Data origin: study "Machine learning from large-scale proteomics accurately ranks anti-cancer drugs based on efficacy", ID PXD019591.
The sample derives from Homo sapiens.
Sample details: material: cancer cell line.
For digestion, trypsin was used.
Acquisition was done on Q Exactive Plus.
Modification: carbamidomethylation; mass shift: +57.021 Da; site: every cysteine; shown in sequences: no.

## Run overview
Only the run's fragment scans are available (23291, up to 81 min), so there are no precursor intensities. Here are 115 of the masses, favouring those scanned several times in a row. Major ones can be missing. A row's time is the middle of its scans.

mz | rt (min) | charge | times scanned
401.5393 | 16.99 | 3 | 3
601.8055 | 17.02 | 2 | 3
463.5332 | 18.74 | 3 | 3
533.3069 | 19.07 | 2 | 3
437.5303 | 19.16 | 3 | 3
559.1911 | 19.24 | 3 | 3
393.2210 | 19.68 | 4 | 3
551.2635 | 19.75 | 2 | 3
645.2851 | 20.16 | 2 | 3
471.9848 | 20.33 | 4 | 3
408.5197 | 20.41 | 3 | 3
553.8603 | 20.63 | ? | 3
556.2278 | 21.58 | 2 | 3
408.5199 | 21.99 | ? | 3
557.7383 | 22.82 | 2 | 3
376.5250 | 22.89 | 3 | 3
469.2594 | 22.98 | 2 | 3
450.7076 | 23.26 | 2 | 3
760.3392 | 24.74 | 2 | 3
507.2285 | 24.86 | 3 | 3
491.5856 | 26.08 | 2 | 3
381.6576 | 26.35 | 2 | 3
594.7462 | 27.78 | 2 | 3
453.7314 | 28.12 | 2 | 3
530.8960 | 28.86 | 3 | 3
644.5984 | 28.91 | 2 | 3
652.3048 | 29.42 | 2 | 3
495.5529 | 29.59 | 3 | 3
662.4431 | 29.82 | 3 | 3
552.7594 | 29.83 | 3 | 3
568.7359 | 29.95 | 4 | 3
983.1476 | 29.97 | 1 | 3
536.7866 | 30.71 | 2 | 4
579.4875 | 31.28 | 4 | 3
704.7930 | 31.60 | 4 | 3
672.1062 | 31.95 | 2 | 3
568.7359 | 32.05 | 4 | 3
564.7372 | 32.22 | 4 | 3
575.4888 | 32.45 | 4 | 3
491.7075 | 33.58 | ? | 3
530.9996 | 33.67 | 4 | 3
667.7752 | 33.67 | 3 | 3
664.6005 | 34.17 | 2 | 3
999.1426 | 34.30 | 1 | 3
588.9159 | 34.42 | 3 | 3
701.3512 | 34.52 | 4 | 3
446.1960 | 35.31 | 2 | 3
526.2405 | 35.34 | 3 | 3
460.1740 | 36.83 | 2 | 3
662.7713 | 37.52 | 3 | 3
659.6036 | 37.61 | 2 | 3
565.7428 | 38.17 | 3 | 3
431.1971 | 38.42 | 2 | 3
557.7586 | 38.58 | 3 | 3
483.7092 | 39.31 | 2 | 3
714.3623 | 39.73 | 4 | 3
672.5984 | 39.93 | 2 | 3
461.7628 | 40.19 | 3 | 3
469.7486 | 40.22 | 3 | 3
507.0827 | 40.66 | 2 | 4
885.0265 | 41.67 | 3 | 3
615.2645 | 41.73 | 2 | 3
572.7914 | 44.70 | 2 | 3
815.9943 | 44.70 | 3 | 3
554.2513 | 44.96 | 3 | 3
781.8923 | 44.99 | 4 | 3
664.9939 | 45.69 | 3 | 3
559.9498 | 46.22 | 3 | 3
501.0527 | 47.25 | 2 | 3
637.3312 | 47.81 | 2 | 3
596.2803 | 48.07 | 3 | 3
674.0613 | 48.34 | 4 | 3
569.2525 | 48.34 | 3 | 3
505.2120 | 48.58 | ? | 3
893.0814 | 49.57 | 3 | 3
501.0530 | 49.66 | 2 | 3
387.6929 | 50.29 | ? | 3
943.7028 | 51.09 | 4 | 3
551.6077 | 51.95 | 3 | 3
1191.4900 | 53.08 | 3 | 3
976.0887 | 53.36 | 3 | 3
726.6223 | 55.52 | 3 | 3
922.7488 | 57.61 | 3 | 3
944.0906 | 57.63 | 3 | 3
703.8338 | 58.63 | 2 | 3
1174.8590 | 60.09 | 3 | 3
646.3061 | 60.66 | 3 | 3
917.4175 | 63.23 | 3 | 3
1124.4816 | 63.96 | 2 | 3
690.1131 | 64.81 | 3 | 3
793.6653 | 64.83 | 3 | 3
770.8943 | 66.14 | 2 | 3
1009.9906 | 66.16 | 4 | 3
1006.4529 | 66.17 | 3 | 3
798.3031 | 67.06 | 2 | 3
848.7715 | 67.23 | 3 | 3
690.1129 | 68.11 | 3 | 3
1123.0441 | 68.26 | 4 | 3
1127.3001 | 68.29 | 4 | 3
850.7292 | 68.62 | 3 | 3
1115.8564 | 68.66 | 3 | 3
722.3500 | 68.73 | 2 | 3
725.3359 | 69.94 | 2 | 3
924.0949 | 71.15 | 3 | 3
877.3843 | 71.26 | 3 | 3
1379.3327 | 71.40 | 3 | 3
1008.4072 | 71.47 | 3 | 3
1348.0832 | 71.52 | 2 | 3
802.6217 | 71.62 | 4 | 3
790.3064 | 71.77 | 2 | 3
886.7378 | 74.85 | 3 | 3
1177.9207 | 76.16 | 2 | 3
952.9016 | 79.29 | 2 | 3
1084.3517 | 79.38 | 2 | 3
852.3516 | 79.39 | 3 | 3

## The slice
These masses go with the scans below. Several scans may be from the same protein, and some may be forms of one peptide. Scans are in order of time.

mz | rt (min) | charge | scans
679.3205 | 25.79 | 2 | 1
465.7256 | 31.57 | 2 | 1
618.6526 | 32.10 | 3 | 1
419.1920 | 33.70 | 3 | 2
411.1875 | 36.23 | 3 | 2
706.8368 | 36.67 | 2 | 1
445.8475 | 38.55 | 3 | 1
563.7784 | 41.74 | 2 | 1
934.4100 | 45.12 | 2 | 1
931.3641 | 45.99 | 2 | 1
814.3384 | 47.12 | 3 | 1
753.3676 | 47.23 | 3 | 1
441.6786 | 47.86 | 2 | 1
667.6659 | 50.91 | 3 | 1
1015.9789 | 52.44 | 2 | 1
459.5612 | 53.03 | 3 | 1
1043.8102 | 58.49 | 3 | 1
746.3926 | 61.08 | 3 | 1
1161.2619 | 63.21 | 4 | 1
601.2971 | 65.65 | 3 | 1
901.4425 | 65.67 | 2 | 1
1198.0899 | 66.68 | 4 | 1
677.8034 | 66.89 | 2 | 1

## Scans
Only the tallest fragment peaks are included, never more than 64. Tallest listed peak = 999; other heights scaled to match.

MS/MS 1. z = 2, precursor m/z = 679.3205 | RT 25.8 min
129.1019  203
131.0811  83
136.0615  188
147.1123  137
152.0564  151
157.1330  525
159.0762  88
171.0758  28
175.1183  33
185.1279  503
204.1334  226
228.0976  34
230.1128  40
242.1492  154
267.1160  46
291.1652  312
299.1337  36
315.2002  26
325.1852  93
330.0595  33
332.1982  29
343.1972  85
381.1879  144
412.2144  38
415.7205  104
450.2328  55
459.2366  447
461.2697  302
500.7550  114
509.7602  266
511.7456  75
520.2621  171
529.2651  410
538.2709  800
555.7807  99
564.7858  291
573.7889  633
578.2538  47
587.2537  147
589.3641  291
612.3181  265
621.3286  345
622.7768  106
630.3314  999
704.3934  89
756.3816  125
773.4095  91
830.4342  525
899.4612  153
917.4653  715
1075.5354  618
First choice: LAGTSGS(ph)DKGLSGK - 99%
Fragment annotation:
ion	m/z
y1-H2O	129.1019
internal GT-CO	131.0811
y1	147.1123
a2	157.1330
internal GT	159.0762
b2	185.1279
y2	204.1334
internal AGT	230.1128
b3	242.1492
y3	291.1652
a4	315.2002
b4-H2O	325.1852
b4	343.1972
b5-H2O	412.2144
y9-H3PO4++	415.7205
y10-H3PO4++	459.2366
y5	461.2697
y11-H3PO4++	509.7602
y12-H3PO4++	538.2709
y13-H3PO4++	573.7889
y12-H2O++	578.2538
y12++	587.2537
y6	589.3641
y13++	622.7768
precursor-H3PO4++	630.3314
y7	704.3934
y8-H3PO4	773.4095
y9-H3PO4	830.4342
y10-H3PO4	917.4653
y12-H3PO4	1075.5354

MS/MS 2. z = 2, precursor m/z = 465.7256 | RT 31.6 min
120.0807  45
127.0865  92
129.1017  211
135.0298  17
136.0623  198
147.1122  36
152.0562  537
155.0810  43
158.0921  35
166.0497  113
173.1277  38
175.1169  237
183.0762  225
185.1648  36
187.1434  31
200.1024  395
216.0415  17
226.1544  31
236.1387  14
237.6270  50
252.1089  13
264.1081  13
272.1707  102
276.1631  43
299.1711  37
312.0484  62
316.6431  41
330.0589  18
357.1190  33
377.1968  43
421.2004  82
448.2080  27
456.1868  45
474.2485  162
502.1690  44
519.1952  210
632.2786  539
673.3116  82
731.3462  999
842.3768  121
First choice: AQVIY(ph)TR - 99%
Fragment annotation:
ion	m/z
y1-NH3	158.0921
y1	175.1169
b2-NH3	183.0762
b2	200.1024
imm(Y(ph))	216.0415
y2	276.1631
b3	299.1711
y4++	316.6431
internal IY(ph)	357.1190
y6-H2O++	421.2004
internal VIY(ph)	456.1868
y3-NH3	502.1690
y3	519.1952
y4	632.2786
y5	731.3462
y6-NH3	842.3768

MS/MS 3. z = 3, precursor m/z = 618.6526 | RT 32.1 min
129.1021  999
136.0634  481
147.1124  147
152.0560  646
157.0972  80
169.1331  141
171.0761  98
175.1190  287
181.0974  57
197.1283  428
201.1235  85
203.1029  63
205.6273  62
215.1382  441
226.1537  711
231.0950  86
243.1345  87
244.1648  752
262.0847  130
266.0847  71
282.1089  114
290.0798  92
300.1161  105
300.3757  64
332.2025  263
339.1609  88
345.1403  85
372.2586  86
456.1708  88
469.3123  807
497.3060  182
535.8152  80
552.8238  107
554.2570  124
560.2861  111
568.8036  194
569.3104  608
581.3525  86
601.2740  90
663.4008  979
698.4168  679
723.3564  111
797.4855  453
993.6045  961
First choice: ELNNTCEPVVTQPKPK - 99%
Fragment annotation:
ion	m/z
y1-H2O	129.1021
y1	147.1124
a2	215.1382
y2-H2O	226.1537
b2	243.1345
y2	244.1648
y3	372.2586
y4	469.3123
y9++	497.3060
y10-H2O++	552.8238
b5-H2O	554.2570
y6	698.4168
y7	797.4855
y9	993.6045

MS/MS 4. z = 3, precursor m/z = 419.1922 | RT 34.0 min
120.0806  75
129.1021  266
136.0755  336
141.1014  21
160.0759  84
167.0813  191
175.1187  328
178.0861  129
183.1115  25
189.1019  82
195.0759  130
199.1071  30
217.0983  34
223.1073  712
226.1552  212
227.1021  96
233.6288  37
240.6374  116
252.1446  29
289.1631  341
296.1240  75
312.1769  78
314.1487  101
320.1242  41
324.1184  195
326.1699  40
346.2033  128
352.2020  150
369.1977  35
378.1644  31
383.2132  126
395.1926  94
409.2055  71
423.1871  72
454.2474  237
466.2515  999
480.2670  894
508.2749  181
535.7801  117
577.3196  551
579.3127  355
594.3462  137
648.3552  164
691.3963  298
First choice: SYS(ph)FPKPGHR - 99%
Fragment annotation:
ion	m/z
imm(F)	120.0806
imm(Y)	136.0755
y1	175.1187
a2	223.1073
internal PK	226.1552
y4++	233.6288
y5-NH3++	289.1631
y2	312.1769
b3-H3PO4	320.1242
y6++	346.2033
y3	369.1977
y8-H3PO4++	454.2474
y4	466.2515
y9-H3PO4++	535.7801
y5-NH3	577.3196
y5	594.3462
y6	691.3963

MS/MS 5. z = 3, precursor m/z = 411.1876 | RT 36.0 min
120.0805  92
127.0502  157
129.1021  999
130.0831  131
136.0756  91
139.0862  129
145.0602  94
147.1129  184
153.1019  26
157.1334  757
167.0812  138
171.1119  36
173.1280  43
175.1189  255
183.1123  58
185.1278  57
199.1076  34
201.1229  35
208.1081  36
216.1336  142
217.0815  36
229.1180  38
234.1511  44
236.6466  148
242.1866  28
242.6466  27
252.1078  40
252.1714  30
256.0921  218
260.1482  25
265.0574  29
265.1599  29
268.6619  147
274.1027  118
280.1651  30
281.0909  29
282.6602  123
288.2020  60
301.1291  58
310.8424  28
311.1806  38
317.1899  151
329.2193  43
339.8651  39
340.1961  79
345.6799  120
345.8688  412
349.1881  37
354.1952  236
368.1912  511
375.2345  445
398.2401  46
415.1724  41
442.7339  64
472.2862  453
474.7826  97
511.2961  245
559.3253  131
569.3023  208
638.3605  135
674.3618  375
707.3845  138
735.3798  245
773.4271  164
First choice: SKLS(ph)PS(ph)PSLR - 99%
Fragment annotation:
ion	m/z
y1	175.1189
b2-NH3	199.1076
b2	216.1336
y4++	236.6466
y2	288.2020
b3	329.2193
y3	375.2345
b4-H3PO4	398.2401
y4	472.2862
y6-H3PO4	638.3605

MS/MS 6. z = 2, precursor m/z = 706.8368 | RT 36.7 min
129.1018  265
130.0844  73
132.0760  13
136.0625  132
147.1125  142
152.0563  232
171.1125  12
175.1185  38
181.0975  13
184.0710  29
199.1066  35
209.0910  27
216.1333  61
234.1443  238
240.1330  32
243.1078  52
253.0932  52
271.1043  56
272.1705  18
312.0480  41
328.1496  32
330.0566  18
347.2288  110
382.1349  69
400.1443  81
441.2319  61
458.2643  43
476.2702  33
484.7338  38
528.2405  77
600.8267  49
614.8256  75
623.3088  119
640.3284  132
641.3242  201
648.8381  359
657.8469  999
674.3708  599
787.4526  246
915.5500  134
First choice: NS(ph)SEKLPTELSK - 80%; or NSS(ph)EKLPTELSK - 20%
Positional isomers that this scan does not fully resolve.
Fragment annotation, taking the likeliest candidate:
ion	m/z
y1-H2O	129.1018
y1-NH3	130.0844
y1	147.1125
internal PT-CO	171.1125
internal PT-H2O	181.0975
b2-H3PO4	184.0710
internal PT	199.1066
y2-H2O	216.1333
y2	234.1443
b3-H3PO4	271.1043
internal PTE	328.1496
y3	347.2288
b4-H3PO4	400.1443
internal LPTE	441.2319
y4-H2O	458.2643
y4	476.2702
b9-H3PO4++	484.7338
b5-H3PO4	528.2405
y11-H3PO4++	600.8267
b6-H3PO4	641.3242
precursor-H3PO4++	657.8469
y6	674.3708
y7	787.4526
y8	915.5500

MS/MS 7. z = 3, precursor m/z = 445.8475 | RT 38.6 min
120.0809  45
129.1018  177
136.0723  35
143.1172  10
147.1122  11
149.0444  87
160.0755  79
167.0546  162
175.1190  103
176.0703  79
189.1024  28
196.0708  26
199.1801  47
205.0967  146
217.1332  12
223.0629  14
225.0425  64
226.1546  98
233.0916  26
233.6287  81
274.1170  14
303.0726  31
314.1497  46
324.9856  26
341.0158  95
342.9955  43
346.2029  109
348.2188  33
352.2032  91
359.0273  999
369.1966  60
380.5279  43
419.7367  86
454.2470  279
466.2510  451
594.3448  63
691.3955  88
Against scan 4, this peptide measures about 79.97 Da heavier. Recurring here: that scan's y1, y3, y4, y4++, y5, y6 and y6++.
First choice: S(ph)YS(ph)FPKPGHR - 95%
Fragment annotation:
ion	m/z
imm(F)	120.0809
y1	175.1190
b2-H3PO4	233.0916
y4++	233.6287
a2	303.0726
y6++	346.2029
y3	369.1966
y7++	419.7367
y8-H3PO4++	454.2470
y4	466.2510
y5	594.3448
y6	691.3955

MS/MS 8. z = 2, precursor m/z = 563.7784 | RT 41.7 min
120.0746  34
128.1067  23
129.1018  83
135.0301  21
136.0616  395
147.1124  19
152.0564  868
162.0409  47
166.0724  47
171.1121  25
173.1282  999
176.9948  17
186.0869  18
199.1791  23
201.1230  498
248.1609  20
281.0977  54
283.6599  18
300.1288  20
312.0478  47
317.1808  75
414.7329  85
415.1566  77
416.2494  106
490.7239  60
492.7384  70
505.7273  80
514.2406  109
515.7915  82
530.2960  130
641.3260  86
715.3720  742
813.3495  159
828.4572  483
First choice: SLLGQNVS(ph)TK - 95%
Fragment annotation:
ion	m/z
y1-H2O	129.1018
y1	147.1124
internal LG	171.1121
a2	173.1282
internal GQ	186.0869
b2	201.1230
y2	248.1609
internal GQN	300.1288
y3-H3PO4	317.1808
y8-H3PO4++	414.7329
y3	415.1566
y4-H3PO4	416.2494
y5-H3PO4	530.2960
y7-H3PO4	715.3720
y7	813.3495
y8-H3PO4	828.4572

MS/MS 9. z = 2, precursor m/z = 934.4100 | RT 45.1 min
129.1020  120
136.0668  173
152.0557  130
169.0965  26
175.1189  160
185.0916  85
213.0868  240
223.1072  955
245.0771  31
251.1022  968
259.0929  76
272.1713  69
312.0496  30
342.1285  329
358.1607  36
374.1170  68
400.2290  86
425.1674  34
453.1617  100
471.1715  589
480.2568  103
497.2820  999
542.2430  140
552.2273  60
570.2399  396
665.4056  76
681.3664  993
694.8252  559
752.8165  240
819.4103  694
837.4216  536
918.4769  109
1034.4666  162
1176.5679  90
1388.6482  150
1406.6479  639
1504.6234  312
First choice: SYIPDEEVSS(ph)PSPPQR - 85%; or SYIPDEEVS(ph)SPSPPQR - 15%
Positional isomers that this scan does not fully resolve.
Fragment annotation, taking the likeliest candidate:
ion	m/z
y1	175.1189
internal PS	185.0916
internal PD	213.0868
a2	223.1072
internal DE	245.0771
b2	251.1022
internal EE	259.0929
internal PDE	342.1285
internal EEV	358.1607
internal DEE	374.1170
y3	400.2290
internal PDEE	471.1715
y4-NH3	480.2568
y4	497.2820
internal PDEEV	570.2399
y6	681.3664
y13++	752.8165
y8-H3PO4	837.4216
y9	1034.4666
y13-H3PO4	1406.6479
y13	1504.6234

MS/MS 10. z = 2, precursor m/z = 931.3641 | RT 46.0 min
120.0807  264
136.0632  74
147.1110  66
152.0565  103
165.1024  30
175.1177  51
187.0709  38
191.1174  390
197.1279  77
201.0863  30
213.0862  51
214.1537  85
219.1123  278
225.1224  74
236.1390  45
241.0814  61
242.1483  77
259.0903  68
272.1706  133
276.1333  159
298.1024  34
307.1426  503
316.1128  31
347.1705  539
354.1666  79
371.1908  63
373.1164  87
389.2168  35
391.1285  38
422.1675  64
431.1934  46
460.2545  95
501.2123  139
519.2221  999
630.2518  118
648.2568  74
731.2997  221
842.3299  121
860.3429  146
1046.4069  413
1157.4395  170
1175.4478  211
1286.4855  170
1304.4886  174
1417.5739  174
First choice: AFQLEEGEET(ph)EPDCK - 99%
Fragment annotation:
ion	m/z
imm(F)	120.0807
y1	147.1110
internal EG	187.0709
a2	191.1174
internal PD	213.0862
internal QL-CO	214.1537
b2	219.1123
internal EE-H2O	241.0814
internal QL	242.1483
internal EE	259.0903
internal FQ	276.1333
internal EEG-H2O	298.1024
y2	307.1426
internal EEG	316.1128
b3	347.1705
internal QLE	371.1908
internal PDC	373.1164
internal FQL	389.2168
y3	422.1675
b4	460.2545
y4-H2O	501.2123
y4	519.2221
y5-H2O	630.2518
y6-H3PO4	731.2997
y7-H3PO4	860.3429
y9-H3PO4	1046.4069
y10-H3PO4	1175.4478
y11-H3PO4	1304.4886
y12-H3PO4	1417.5739

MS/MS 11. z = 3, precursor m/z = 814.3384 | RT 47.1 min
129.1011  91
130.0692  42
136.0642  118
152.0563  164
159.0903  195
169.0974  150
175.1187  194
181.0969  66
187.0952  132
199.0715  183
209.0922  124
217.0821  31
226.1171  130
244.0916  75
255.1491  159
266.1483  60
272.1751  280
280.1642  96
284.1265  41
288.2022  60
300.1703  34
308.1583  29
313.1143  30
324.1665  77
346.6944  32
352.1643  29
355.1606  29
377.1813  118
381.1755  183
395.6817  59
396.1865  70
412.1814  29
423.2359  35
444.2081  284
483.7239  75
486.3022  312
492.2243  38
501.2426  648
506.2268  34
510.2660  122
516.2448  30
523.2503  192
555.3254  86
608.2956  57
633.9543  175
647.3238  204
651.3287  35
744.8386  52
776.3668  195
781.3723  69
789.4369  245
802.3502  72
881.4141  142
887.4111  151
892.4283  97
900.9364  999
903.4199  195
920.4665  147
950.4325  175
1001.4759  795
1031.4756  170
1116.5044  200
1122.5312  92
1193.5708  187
First choice: WIS(ph)ENQDSADVDPQEHSFTR - 98%
Fragment annotation:
ion	m/z
imm(W)	159.0903
y1	175.1187
a2	272.1751
b2	300.1703
y5++	324.1665
internal PQE	355.1606
y3	423.2359
y8++	501.2426
y4	510.2660
y10++	608.2956
y5	647.3238
y13++	744.8386
y6	776.3668
y14++	802.3502
y8	1001.4759
y9	1116.5044

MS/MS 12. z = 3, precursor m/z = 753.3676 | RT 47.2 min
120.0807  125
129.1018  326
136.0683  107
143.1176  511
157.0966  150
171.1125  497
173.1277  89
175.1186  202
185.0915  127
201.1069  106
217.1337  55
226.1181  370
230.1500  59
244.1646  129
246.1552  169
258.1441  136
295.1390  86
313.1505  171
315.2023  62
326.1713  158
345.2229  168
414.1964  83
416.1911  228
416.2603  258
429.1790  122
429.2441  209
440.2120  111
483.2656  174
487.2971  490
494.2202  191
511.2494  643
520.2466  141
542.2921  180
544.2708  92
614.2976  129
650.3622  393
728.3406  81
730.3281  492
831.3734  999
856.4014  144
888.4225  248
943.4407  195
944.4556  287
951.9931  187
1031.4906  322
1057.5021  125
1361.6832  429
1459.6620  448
First choice: AVSPQSTKPMAESITY(ph)AAVAR - 85%; or AVSPQSTKPMAESIT(ph)YAAVAR - 15%
Positional isomers that this scan does not fully resolve.
Fragment annotation, taking the likeliest candidate:
ion	m/z
a2	143.1176
internal SP-CO	157.0966
b2	171.1125
y1	175.1186
internal SP	185.0915
internal PQ	226.1181
a3	230.1500
y2	246.1552
b3	258.1441
internal SPQ-H2O	295.1390
internal SPQ	313.1505
y3	345.2229
internal PQST	414.1964
y7++	416.1911
y4	416.2603
internal PMAE	429.1790
y5	487.2971
internal PQSTK	542.2921
y6	730.3281
y7	831.3734
y16++	888.4225
y17-H2O++	943.4407
y8	944.4556
y9	1031.4906
y13	1459.6620

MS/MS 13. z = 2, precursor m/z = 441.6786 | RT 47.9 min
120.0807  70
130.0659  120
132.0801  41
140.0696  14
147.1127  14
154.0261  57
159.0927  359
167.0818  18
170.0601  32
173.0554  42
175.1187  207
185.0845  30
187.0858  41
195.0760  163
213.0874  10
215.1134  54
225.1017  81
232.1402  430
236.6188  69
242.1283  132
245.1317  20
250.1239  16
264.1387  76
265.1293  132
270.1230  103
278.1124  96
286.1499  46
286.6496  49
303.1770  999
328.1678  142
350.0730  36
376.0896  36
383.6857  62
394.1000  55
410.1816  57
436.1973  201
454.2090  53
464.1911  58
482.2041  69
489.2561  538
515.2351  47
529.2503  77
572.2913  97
First choice: (pyro)-QTT(ph)WAGR - 85%; or (pyro)-QT(ph)TWAGR - 15%
Positional isomers that this scan does not fully resolve.
Fragment annotation, taking the likeliest candidate:
ion	m/z
imm(W)	159.0927
y1	175.1187
b2-H2O	195.0760
b2	213.0874
y2-NH3	215.1134
y2	232.1402
y4-NH3++	236.6188
y4++	245.1317
y3-NH3	286.1499
y5-H3PO4++	286.6496
y3	303.1770
b3-H2O	376.0896
b3	394.1000
b4-H3PO4	482.2041
y4	489.2561
y5-H3PO4	572.2913

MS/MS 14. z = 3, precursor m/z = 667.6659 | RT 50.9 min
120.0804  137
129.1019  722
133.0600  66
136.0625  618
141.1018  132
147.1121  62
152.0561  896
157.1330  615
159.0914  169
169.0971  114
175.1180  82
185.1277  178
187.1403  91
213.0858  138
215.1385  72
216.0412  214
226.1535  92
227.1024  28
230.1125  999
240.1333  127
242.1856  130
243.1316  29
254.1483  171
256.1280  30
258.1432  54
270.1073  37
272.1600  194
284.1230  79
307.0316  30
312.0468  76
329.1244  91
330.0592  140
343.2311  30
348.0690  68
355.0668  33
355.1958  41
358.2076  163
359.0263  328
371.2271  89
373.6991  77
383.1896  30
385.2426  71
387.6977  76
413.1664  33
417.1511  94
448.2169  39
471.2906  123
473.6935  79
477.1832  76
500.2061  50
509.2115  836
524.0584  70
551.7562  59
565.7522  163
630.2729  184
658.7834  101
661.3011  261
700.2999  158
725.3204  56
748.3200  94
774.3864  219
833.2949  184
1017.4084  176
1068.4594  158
First choice: ALSDHHIY(ph)LEGTLLKPN - 99%
Fragment annotation:
ion	m/z
y1	133.0600
a2	157.1330
b2	185.1277
y2-NH3	213.0858
internal TL	215.1385
imm(Y(ph))	216.0412
internal KP	226.1535
y2	230.1125
internal LK	242.1856
internal LE	243.1316
b3-H2O	254.1483
b3	272.1600
y3	358.2076
internal GTLL	385.2426
b7++	387.6977
y4	471.2906
internal SDHH	477.1832
b8-H2O++	500.2061
b8++	509.2115
b9++	565.7522
b10++	630.2729
b11++	658.7834
b6	661.3011
b12-H2O++	700.2999
b7	774.3864
b8	1017.4084

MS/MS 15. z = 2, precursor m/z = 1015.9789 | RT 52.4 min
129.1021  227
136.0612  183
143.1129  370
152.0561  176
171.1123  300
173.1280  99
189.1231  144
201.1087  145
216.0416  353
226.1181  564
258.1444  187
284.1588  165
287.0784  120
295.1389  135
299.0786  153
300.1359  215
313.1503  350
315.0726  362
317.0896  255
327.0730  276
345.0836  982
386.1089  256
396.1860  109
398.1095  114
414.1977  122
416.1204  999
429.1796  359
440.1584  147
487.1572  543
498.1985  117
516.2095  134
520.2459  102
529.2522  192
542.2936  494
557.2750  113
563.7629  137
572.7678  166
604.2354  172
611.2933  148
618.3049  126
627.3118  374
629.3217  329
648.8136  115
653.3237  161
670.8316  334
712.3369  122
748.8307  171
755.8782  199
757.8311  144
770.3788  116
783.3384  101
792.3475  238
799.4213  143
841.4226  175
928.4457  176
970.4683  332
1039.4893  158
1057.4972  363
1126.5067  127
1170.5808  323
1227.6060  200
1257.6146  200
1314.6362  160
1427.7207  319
Against scan 12, the neutral mass is about 227.14 Da lighter. Recurring here: that scan's b2 and b3. Shifted by that mass: that scan's y4 to 189.1231 (y2 here), y7 to 604.2354 (y5 here).
First choice: AVSPQSTKPMAESIT(ph)YAAV - 80%; or AVSPQSTKPMAESITY(ph)AAV - 5%
Positional isomers that this scan does not fully resolve.
Fragment annotation, taking the likeliest candidate:
ion	m/z
b2	171.1123
y2	189.1231
b3	258.1444
y5	604.2354
b13-H2O++	648.8136
b7-H2O	653.3237
b15-H3PO4++	755.8782
b8	799.4213
b12	1227.6060
b13	1314.6362
b14	1427.7207

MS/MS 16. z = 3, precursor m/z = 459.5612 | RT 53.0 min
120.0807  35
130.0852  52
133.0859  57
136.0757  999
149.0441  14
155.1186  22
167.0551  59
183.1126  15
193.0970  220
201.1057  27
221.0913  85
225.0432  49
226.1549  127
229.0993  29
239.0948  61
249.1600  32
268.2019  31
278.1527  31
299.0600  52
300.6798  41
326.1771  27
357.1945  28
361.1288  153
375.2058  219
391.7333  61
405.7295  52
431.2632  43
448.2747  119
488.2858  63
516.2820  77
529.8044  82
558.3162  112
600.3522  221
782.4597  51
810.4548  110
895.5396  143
First choice: YGYLS(ph)LPKPMK - 99%
Fragment annotation:
ion	m/z
y1-NH3	130.0852
imm(Y)	136.0757
a2	193.0970
internal PM-CO	201.1057
b2	221.0913
internal PK	226.1549
internal PM	229.0993
y2	278.1527
y5++	300.6798
y3-H2O	357.1945
y3	375.2058
y7-H3PO4++	391.7333
y8-H3PO4++	448.2747
y9-H3PO4++	529.8044
y10-H3PO4++	558.3162
y5	600.3522
y7-H3PO4	782.4597
y8-H3PO4	895.5396

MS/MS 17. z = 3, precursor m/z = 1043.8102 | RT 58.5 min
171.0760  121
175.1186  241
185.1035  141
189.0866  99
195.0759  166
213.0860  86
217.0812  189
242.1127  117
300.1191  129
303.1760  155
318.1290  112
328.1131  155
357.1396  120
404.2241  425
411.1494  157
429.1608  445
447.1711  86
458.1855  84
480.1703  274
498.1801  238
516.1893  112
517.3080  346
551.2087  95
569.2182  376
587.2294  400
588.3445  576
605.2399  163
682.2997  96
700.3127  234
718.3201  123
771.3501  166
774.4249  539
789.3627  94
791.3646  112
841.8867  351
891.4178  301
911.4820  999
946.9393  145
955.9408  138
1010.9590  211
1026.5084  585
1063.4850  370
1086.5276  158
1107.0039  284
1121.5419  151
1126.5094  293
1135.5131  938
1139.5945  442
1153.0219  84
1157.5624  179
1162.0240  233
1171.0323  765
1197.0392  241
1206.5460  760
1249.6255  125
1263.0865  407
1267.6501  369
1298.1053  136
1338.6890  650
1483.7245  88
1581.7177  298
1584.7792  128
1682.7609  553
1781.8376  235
First choice: ETDTSALAAGSSQEVTY(ph)AQLDHWALTQR - 99%
Fragment annotation:
ion	m/z
internal TS-H2O	171.0760
y1	175.1186
internal TS	189.0866
b2-H2O	213.0860
internal TD	217.0812
y2	303.1760
a3	318.1290
b3-H2O	328.1131
y3	404.2241
b4-H2O	429.1608
b4	447.1711
b5-H2O	516.1893
y4	517.3080
b6-H2O	587.2294
y5	588.3445
b6	605.2399
b7-H2O	700.3127
b7	718.3201
b8-H2O	771.3501
y6	774.4249
b8	789.3627
y12++	791.3646
y13++	841.8867
y14++	891.4178
y7	911.4820
y15-H2O++	946.9393
y15++	955.9408
y16-H2O++	1010.9590
y8	1026.5084
y17++	1063.4850
y18++	1107.0039
y19-H2O++	1126.5094
y19++	1135.5131
y9	1139.5945
y20-H2O++	1162.0240
y20++	1171.0323
y21++	1206.5460
y22++	1263.0865
y10	1267.6501
y11	1338.6890
y12	1581.7177
y13	1682.7609
y14	1781.8376

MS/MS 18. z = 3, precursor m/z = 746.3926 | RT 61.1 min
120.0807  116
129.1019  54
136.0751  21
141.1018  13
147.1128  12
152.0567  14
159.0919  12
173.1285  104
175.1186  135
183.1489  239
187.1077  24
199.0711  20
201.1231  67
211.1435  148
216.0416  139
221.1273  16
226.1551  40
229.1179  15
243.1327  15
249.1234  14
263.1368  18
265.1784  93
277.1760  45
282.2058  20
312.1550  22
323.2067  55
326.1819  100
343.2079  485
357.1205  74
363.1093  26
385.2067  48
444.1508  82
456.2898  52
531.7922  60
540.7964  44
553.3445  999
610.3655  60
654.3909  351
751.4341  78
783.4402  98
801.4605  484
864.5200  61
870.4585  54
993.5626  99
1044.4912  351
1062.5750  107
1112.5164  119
First choice: LPPKVESLESLY(ph)FTPIPAR - 75%; or LPPKVESLES(ph)LYFTPIPAR - 25%
Positional isomers that this scan does not fully resolve.
Fragment annotation, taking the likeliest candidate:
ion	m/z
imm(F)	120.0807
imm(Y)	136.0751
internal SL-CO	173.1285
y1	175.1186
a2	183.1489
internal SL	201.1231
b2	211.1435
imm(Y(ph))	216.0416
internal FT-CO	221.1273
internal PK	226.1551
internal VE	229.1179
internal LE	243.1327
internal FT	249.1234
y5++	277.1760
internal PPK	323.2067
y3-NH3	326.1819
y3	343.2079
internal LY(ph)	357.1205
internal SLY(ph)	444.1508
y4	456.2898
b10-H2O++	531.7922
b10++	540.7964
y5	553.3445
y6	654.3909
b7	751.4341
y7	801.4605
b8	864.5200
b9	993.5626
y8	1044.4912
b10-H2O	1062.5750

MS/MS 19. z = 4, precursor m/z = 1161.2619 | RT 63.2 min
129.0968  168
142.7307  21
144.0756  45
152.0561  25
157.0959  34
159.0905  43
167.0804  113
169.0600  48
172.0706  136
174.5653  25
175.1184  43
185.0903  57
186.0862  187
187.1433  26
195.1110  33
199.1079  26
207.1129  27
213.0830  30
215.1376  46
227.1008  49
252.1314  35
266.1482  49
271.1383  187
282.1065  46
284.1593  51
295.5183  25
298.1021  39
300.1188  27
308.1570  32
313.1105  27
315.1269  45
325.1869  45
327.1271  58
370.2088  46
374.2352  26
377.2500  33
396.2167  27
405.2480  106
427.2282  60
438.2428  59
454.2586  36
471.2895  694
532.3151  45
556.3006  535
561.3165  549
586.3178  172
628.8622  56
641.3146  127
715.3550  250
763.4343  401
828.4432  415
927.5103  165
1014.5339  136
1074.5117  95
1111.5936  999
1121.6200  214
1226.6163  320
First choice: GQEPNDTNQYLKPPSRPS(ph)PDSSES(ph)DWETLDPSVLEDPNLK - 10%; or GQEPNDTNQYLKPPSRPS(ph)PDSS(ph)ESDWETLDPSVLEDPNLK - 10%; or GQEPNDTNQYLKPPSRPS(ph)PDS(ph)SESDWETLDPSVLEDPNLK - 10%; or GQEPNDTNQYLKPPS(ph)RPS(ph)PDSSESDWETLDPSVLEDPNLK - 10%
Positional isomers that this scan does not fully resolve.
Fragment annotation, taking the likeliest candidate:
ion	m/z
internal PS-CO	157.0959
imm(W)	159.0905
internal PS-H2O	167.0804
b2-NH3	169.0600
internal PS	185.0903
b2	186.0862
internal TL-CO	187.1433
internal PP	195.1110
internal EP-CO	199.1079
internal TL	215.1376
internal EP	227.1008
internal PSV-H2O	266.1482
internal PDS-H2O	282.1065
internal PSV	284.1593
b3-NH3	298.1021
internal PDS	300.1188
b3	315.1269
internal PNL	325.1869
internal PND	327.1271
y3	374.2352
internal YLK	405.2480
internal PPSR	438.2428
y4-NH3	454.2586
y4	471.2895
y10++	556.3006
y5	586.3178
internal PSVLED	641.3146
y6	715.3550
y7	828.4432
y8	927.5103
y9	1014.5339
y10	1111.5936
y11	1226.6163

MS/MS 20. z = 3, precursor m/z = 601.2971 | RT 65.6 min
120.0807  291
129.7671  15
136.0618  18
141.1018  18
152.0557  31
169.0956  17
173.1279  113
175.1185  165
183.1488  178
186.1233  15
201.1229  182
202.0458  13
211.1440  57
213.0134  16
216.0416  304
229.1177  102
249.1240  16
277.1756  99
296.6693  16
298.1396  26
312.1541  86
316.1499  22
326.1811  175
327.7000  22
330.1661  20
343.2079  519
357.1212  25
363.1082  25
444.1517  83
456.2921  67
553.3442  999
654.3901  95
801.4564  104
First choice: VESLES(ph)LYFTPIPAR - 65%; or VESLESLY(ph)FTPIPAR - 30%
Positional isomers that this scan does not fully resolve.
Fragment annotation, taking the likeliest candidate:
ion	m/z
imm(F)	120.0807
internal PA-CO	141.1018
internal PA	169.0956
y1	175.1185
internal PI-CO	183.1488
a2	201.1229
internal PI	211.1440
b2	229.1177
internal FT	249.1240
y5++	277.1756
b3-H2O	298.1396
internal ESL-H2O	312.1541
b3	316.1499
y3-NH3	326.1811
y6++	327.7000
internal ESL	330.1661
y3	343.2079
internal S(ph)LY	444.1517
y4	456.2921
y5	553.3442
y6	654.3901
y7	801.4564

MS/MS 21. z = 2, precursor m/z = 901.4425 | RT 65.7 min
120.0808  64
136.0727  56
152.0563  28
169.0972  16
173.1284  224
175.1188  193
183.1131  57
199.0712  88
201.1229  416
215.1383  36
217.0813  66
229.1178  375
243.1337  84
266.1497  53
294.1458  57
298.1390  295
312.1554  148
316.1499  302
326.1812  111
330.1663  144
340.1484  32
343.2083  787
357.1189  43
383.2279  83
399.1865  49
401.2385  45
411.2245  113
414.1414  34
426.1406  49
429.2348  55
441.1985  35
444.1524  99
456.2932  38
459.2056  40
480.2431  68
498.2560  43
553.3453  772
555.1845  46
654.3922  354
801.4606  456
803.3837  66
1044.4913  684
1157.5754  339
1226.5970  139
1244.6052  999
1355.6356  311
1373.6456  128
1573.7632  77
First choice: VESLESLY(ph)FTPIPAR - 99%
Fragment annotation:
ion	m/z
imm(F)	120.0808
internal PA	169.0972
y1	175.1188
internal ES-H2O	199.0712
a2	201.1229
internal LE-CO	215.1383
internal ES	217.0813
b2	229.1178
internal LE	243.1337
b3-H2O	298.1390
internal ESL-H2O	312.1554
b3	316.1499
y3-NH3	326.1812
internal ESL	330.1663
y3	343.2083
internal LY(ph)	357.1189
y7++	401.2385
b4-H2O	411.2245
internal SLY(ph)-H2O	426.1406
b4	429.2348
internal SLY(ph)	444.1524
y4	456.2932
internal ESLE	459.2056
y5	553.3453
y6	654.3922
y7	801.4606
y8	1044.4913
y9	1157.5754
y10-H2O	1226.5970
y10	1244.6052
y11-H2O	1355.6356
y11	1373.6456
y13	1573.7632

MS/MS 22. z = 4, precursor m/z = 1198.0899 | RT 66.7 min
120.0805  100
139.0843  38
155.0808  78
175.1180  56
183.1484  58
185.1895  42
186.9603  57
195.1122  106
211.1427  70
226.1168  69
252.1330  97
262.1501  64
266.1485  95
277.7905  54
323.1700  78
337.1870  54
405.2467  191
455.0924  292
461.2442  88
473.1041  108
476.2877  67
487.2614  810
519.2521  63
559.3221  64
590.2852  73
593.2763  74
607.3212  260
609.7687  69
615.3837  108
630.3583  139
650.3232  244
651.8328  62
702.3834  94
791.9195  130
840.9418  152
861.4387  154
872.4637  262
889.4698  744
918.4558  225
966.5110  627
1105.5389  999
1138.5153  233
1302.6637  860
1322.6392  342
First choice: unassigned

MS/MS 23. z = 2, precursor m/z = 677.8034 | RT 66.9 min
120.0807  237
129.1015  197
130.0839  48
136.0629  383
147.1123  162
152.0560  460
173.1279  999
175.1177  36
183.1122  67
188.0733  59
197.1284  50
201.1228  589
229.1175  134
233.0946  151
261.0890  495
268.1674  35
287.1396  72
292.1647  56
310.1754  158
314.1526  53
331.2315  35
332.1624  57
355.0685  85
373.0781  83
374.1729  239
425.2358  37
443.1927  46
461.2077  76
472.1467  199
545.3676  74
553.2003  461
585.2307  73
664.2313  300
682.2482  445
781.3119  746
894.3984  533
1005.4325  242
First choice: SLMELVEY(ph)YK - 98%
Fragment annotation:
ion	m/z
y1-H2O	129.1015
y1-NH3	130.0839
y1	147.1123
a2	173.1279
b2-H2O	183.1122
b2	201.1228
internal VE	229.1175
internal ME-CO	233.0946
internal ME	261.0890
y2-H2O	292.1647
y2	310.1754
b3-H2O	314.1526
b3	332.1624
internal EY(ph)-H2O	355.0685
internal EY(ph)	373.0781
internal LME	374.1729
b4-H2O	443.1927
b4	461.2077
internal VEY(ph)	472.1467
y3	553.2003
internal LVEY(ph)	585.2307
y4-H2O	664.2313
y4	682.2482
y5	781.3119
y6	894.3984
y7-H2O	1005.4325

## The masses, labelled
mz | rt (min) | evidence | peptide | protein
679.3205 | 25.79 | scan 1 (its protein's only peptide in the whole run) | LAGTSGS(ph)DKGLSGK | THYN1 (rests on one peptide)
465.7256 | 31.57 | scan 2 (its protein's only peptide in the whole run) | AQVIY(ph)TR | RPS25 (rests on one peptide)
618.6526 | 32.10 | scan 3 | ELNNTCEPVVTQPKPK | HSPH1
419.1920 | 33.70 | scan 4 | SYS(ph)FPKPGHR | SYK
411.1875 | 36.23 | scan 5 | SKLS(ph)PS(ph)PSLR | ZC3H13
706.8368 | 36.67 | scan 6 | NS(ph)SEKLPTELSK (site uncertain) | COIL
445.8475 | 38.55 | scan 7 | S(ph)YS(ph)FPKPGHR | SYK
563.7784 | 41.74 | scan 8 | SLLGQNVS(ph)TK | TRAPPC9
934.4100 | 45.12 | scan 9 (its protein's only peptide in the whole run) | SYIPDEEVSS(ph)PSPPQR (site uncertain) | IGF2BP2 (rests on one peptide)
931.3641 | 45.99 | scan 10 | AFQLEEGEET(ph)EPDCK | COIL
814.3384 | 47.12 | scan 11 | WIS(ph)ENQDSADVDPQEHSFTR | HERC1
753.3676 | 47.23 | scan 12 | AVSPQSTKPMAESITY(ph)AAVAR (site uncertain) | LAIR1
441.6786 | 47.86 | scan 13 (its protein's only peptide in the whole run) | (pyro)-QTT(ph)WAGR (site uncertain) | DENND4B (rests on one peptide)
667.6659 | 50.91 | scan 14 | ALSDHHIY(ph)LEGTLLKPN | ALDOA
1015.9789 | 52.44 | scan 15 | AVSPQSTKPMAESIT(ph)YAAV (site uncertain) | LAIR1
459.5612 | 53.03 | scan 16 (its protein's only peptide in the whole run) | YGYLS(ph)LPKPMK | CTNNAL1 (rests on one peptide)
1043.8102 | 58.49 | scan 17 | ETDTSALAAGSSQEVTY(ph)AQLDHWALTQR | LAIR1
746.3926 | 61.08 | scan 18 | LPPKVESLESLY(ph)FTPIPAR (site uncertain) | NUMA1
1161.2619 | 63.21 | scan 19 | GQEPNDTNQYLKPPSRPS(ph)PDSSES(ph)DWETLDPSVLEDPNLK (only a guess) | AVL9, if the peptide is right
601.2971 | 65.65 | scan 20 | VESLES(ph)LYFTPIPAR (site uncertain) | NUMA1
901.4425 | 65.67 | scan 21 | VESLESLY(ph)FTPIPAR | NUMA1
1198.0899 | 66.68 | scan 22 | unknown | -
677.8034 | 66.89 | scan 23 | SLMELVEY(ph)YK | VAV3

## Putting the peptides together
- Scans 6 and 10: 2 peptides of Coilin (COIL, P38432). These scans cover residues 113-127 and 270-281 of its 576 residues.
- Scans 12, 15 and 17: 3 peptides of Leukocyte-associated immunoglobulin-like receptor 1 (LAIR1, Q6GTX8). These scans cover residues 235-262 and 266-286 of its 287 residues.
- Scans 18, 20 and 21: 2 peptides of Nuclear mitotic apparatus protein 1 (NUMA1, Q14980). These scans cover residues 1763-1781 of its 2115 residues.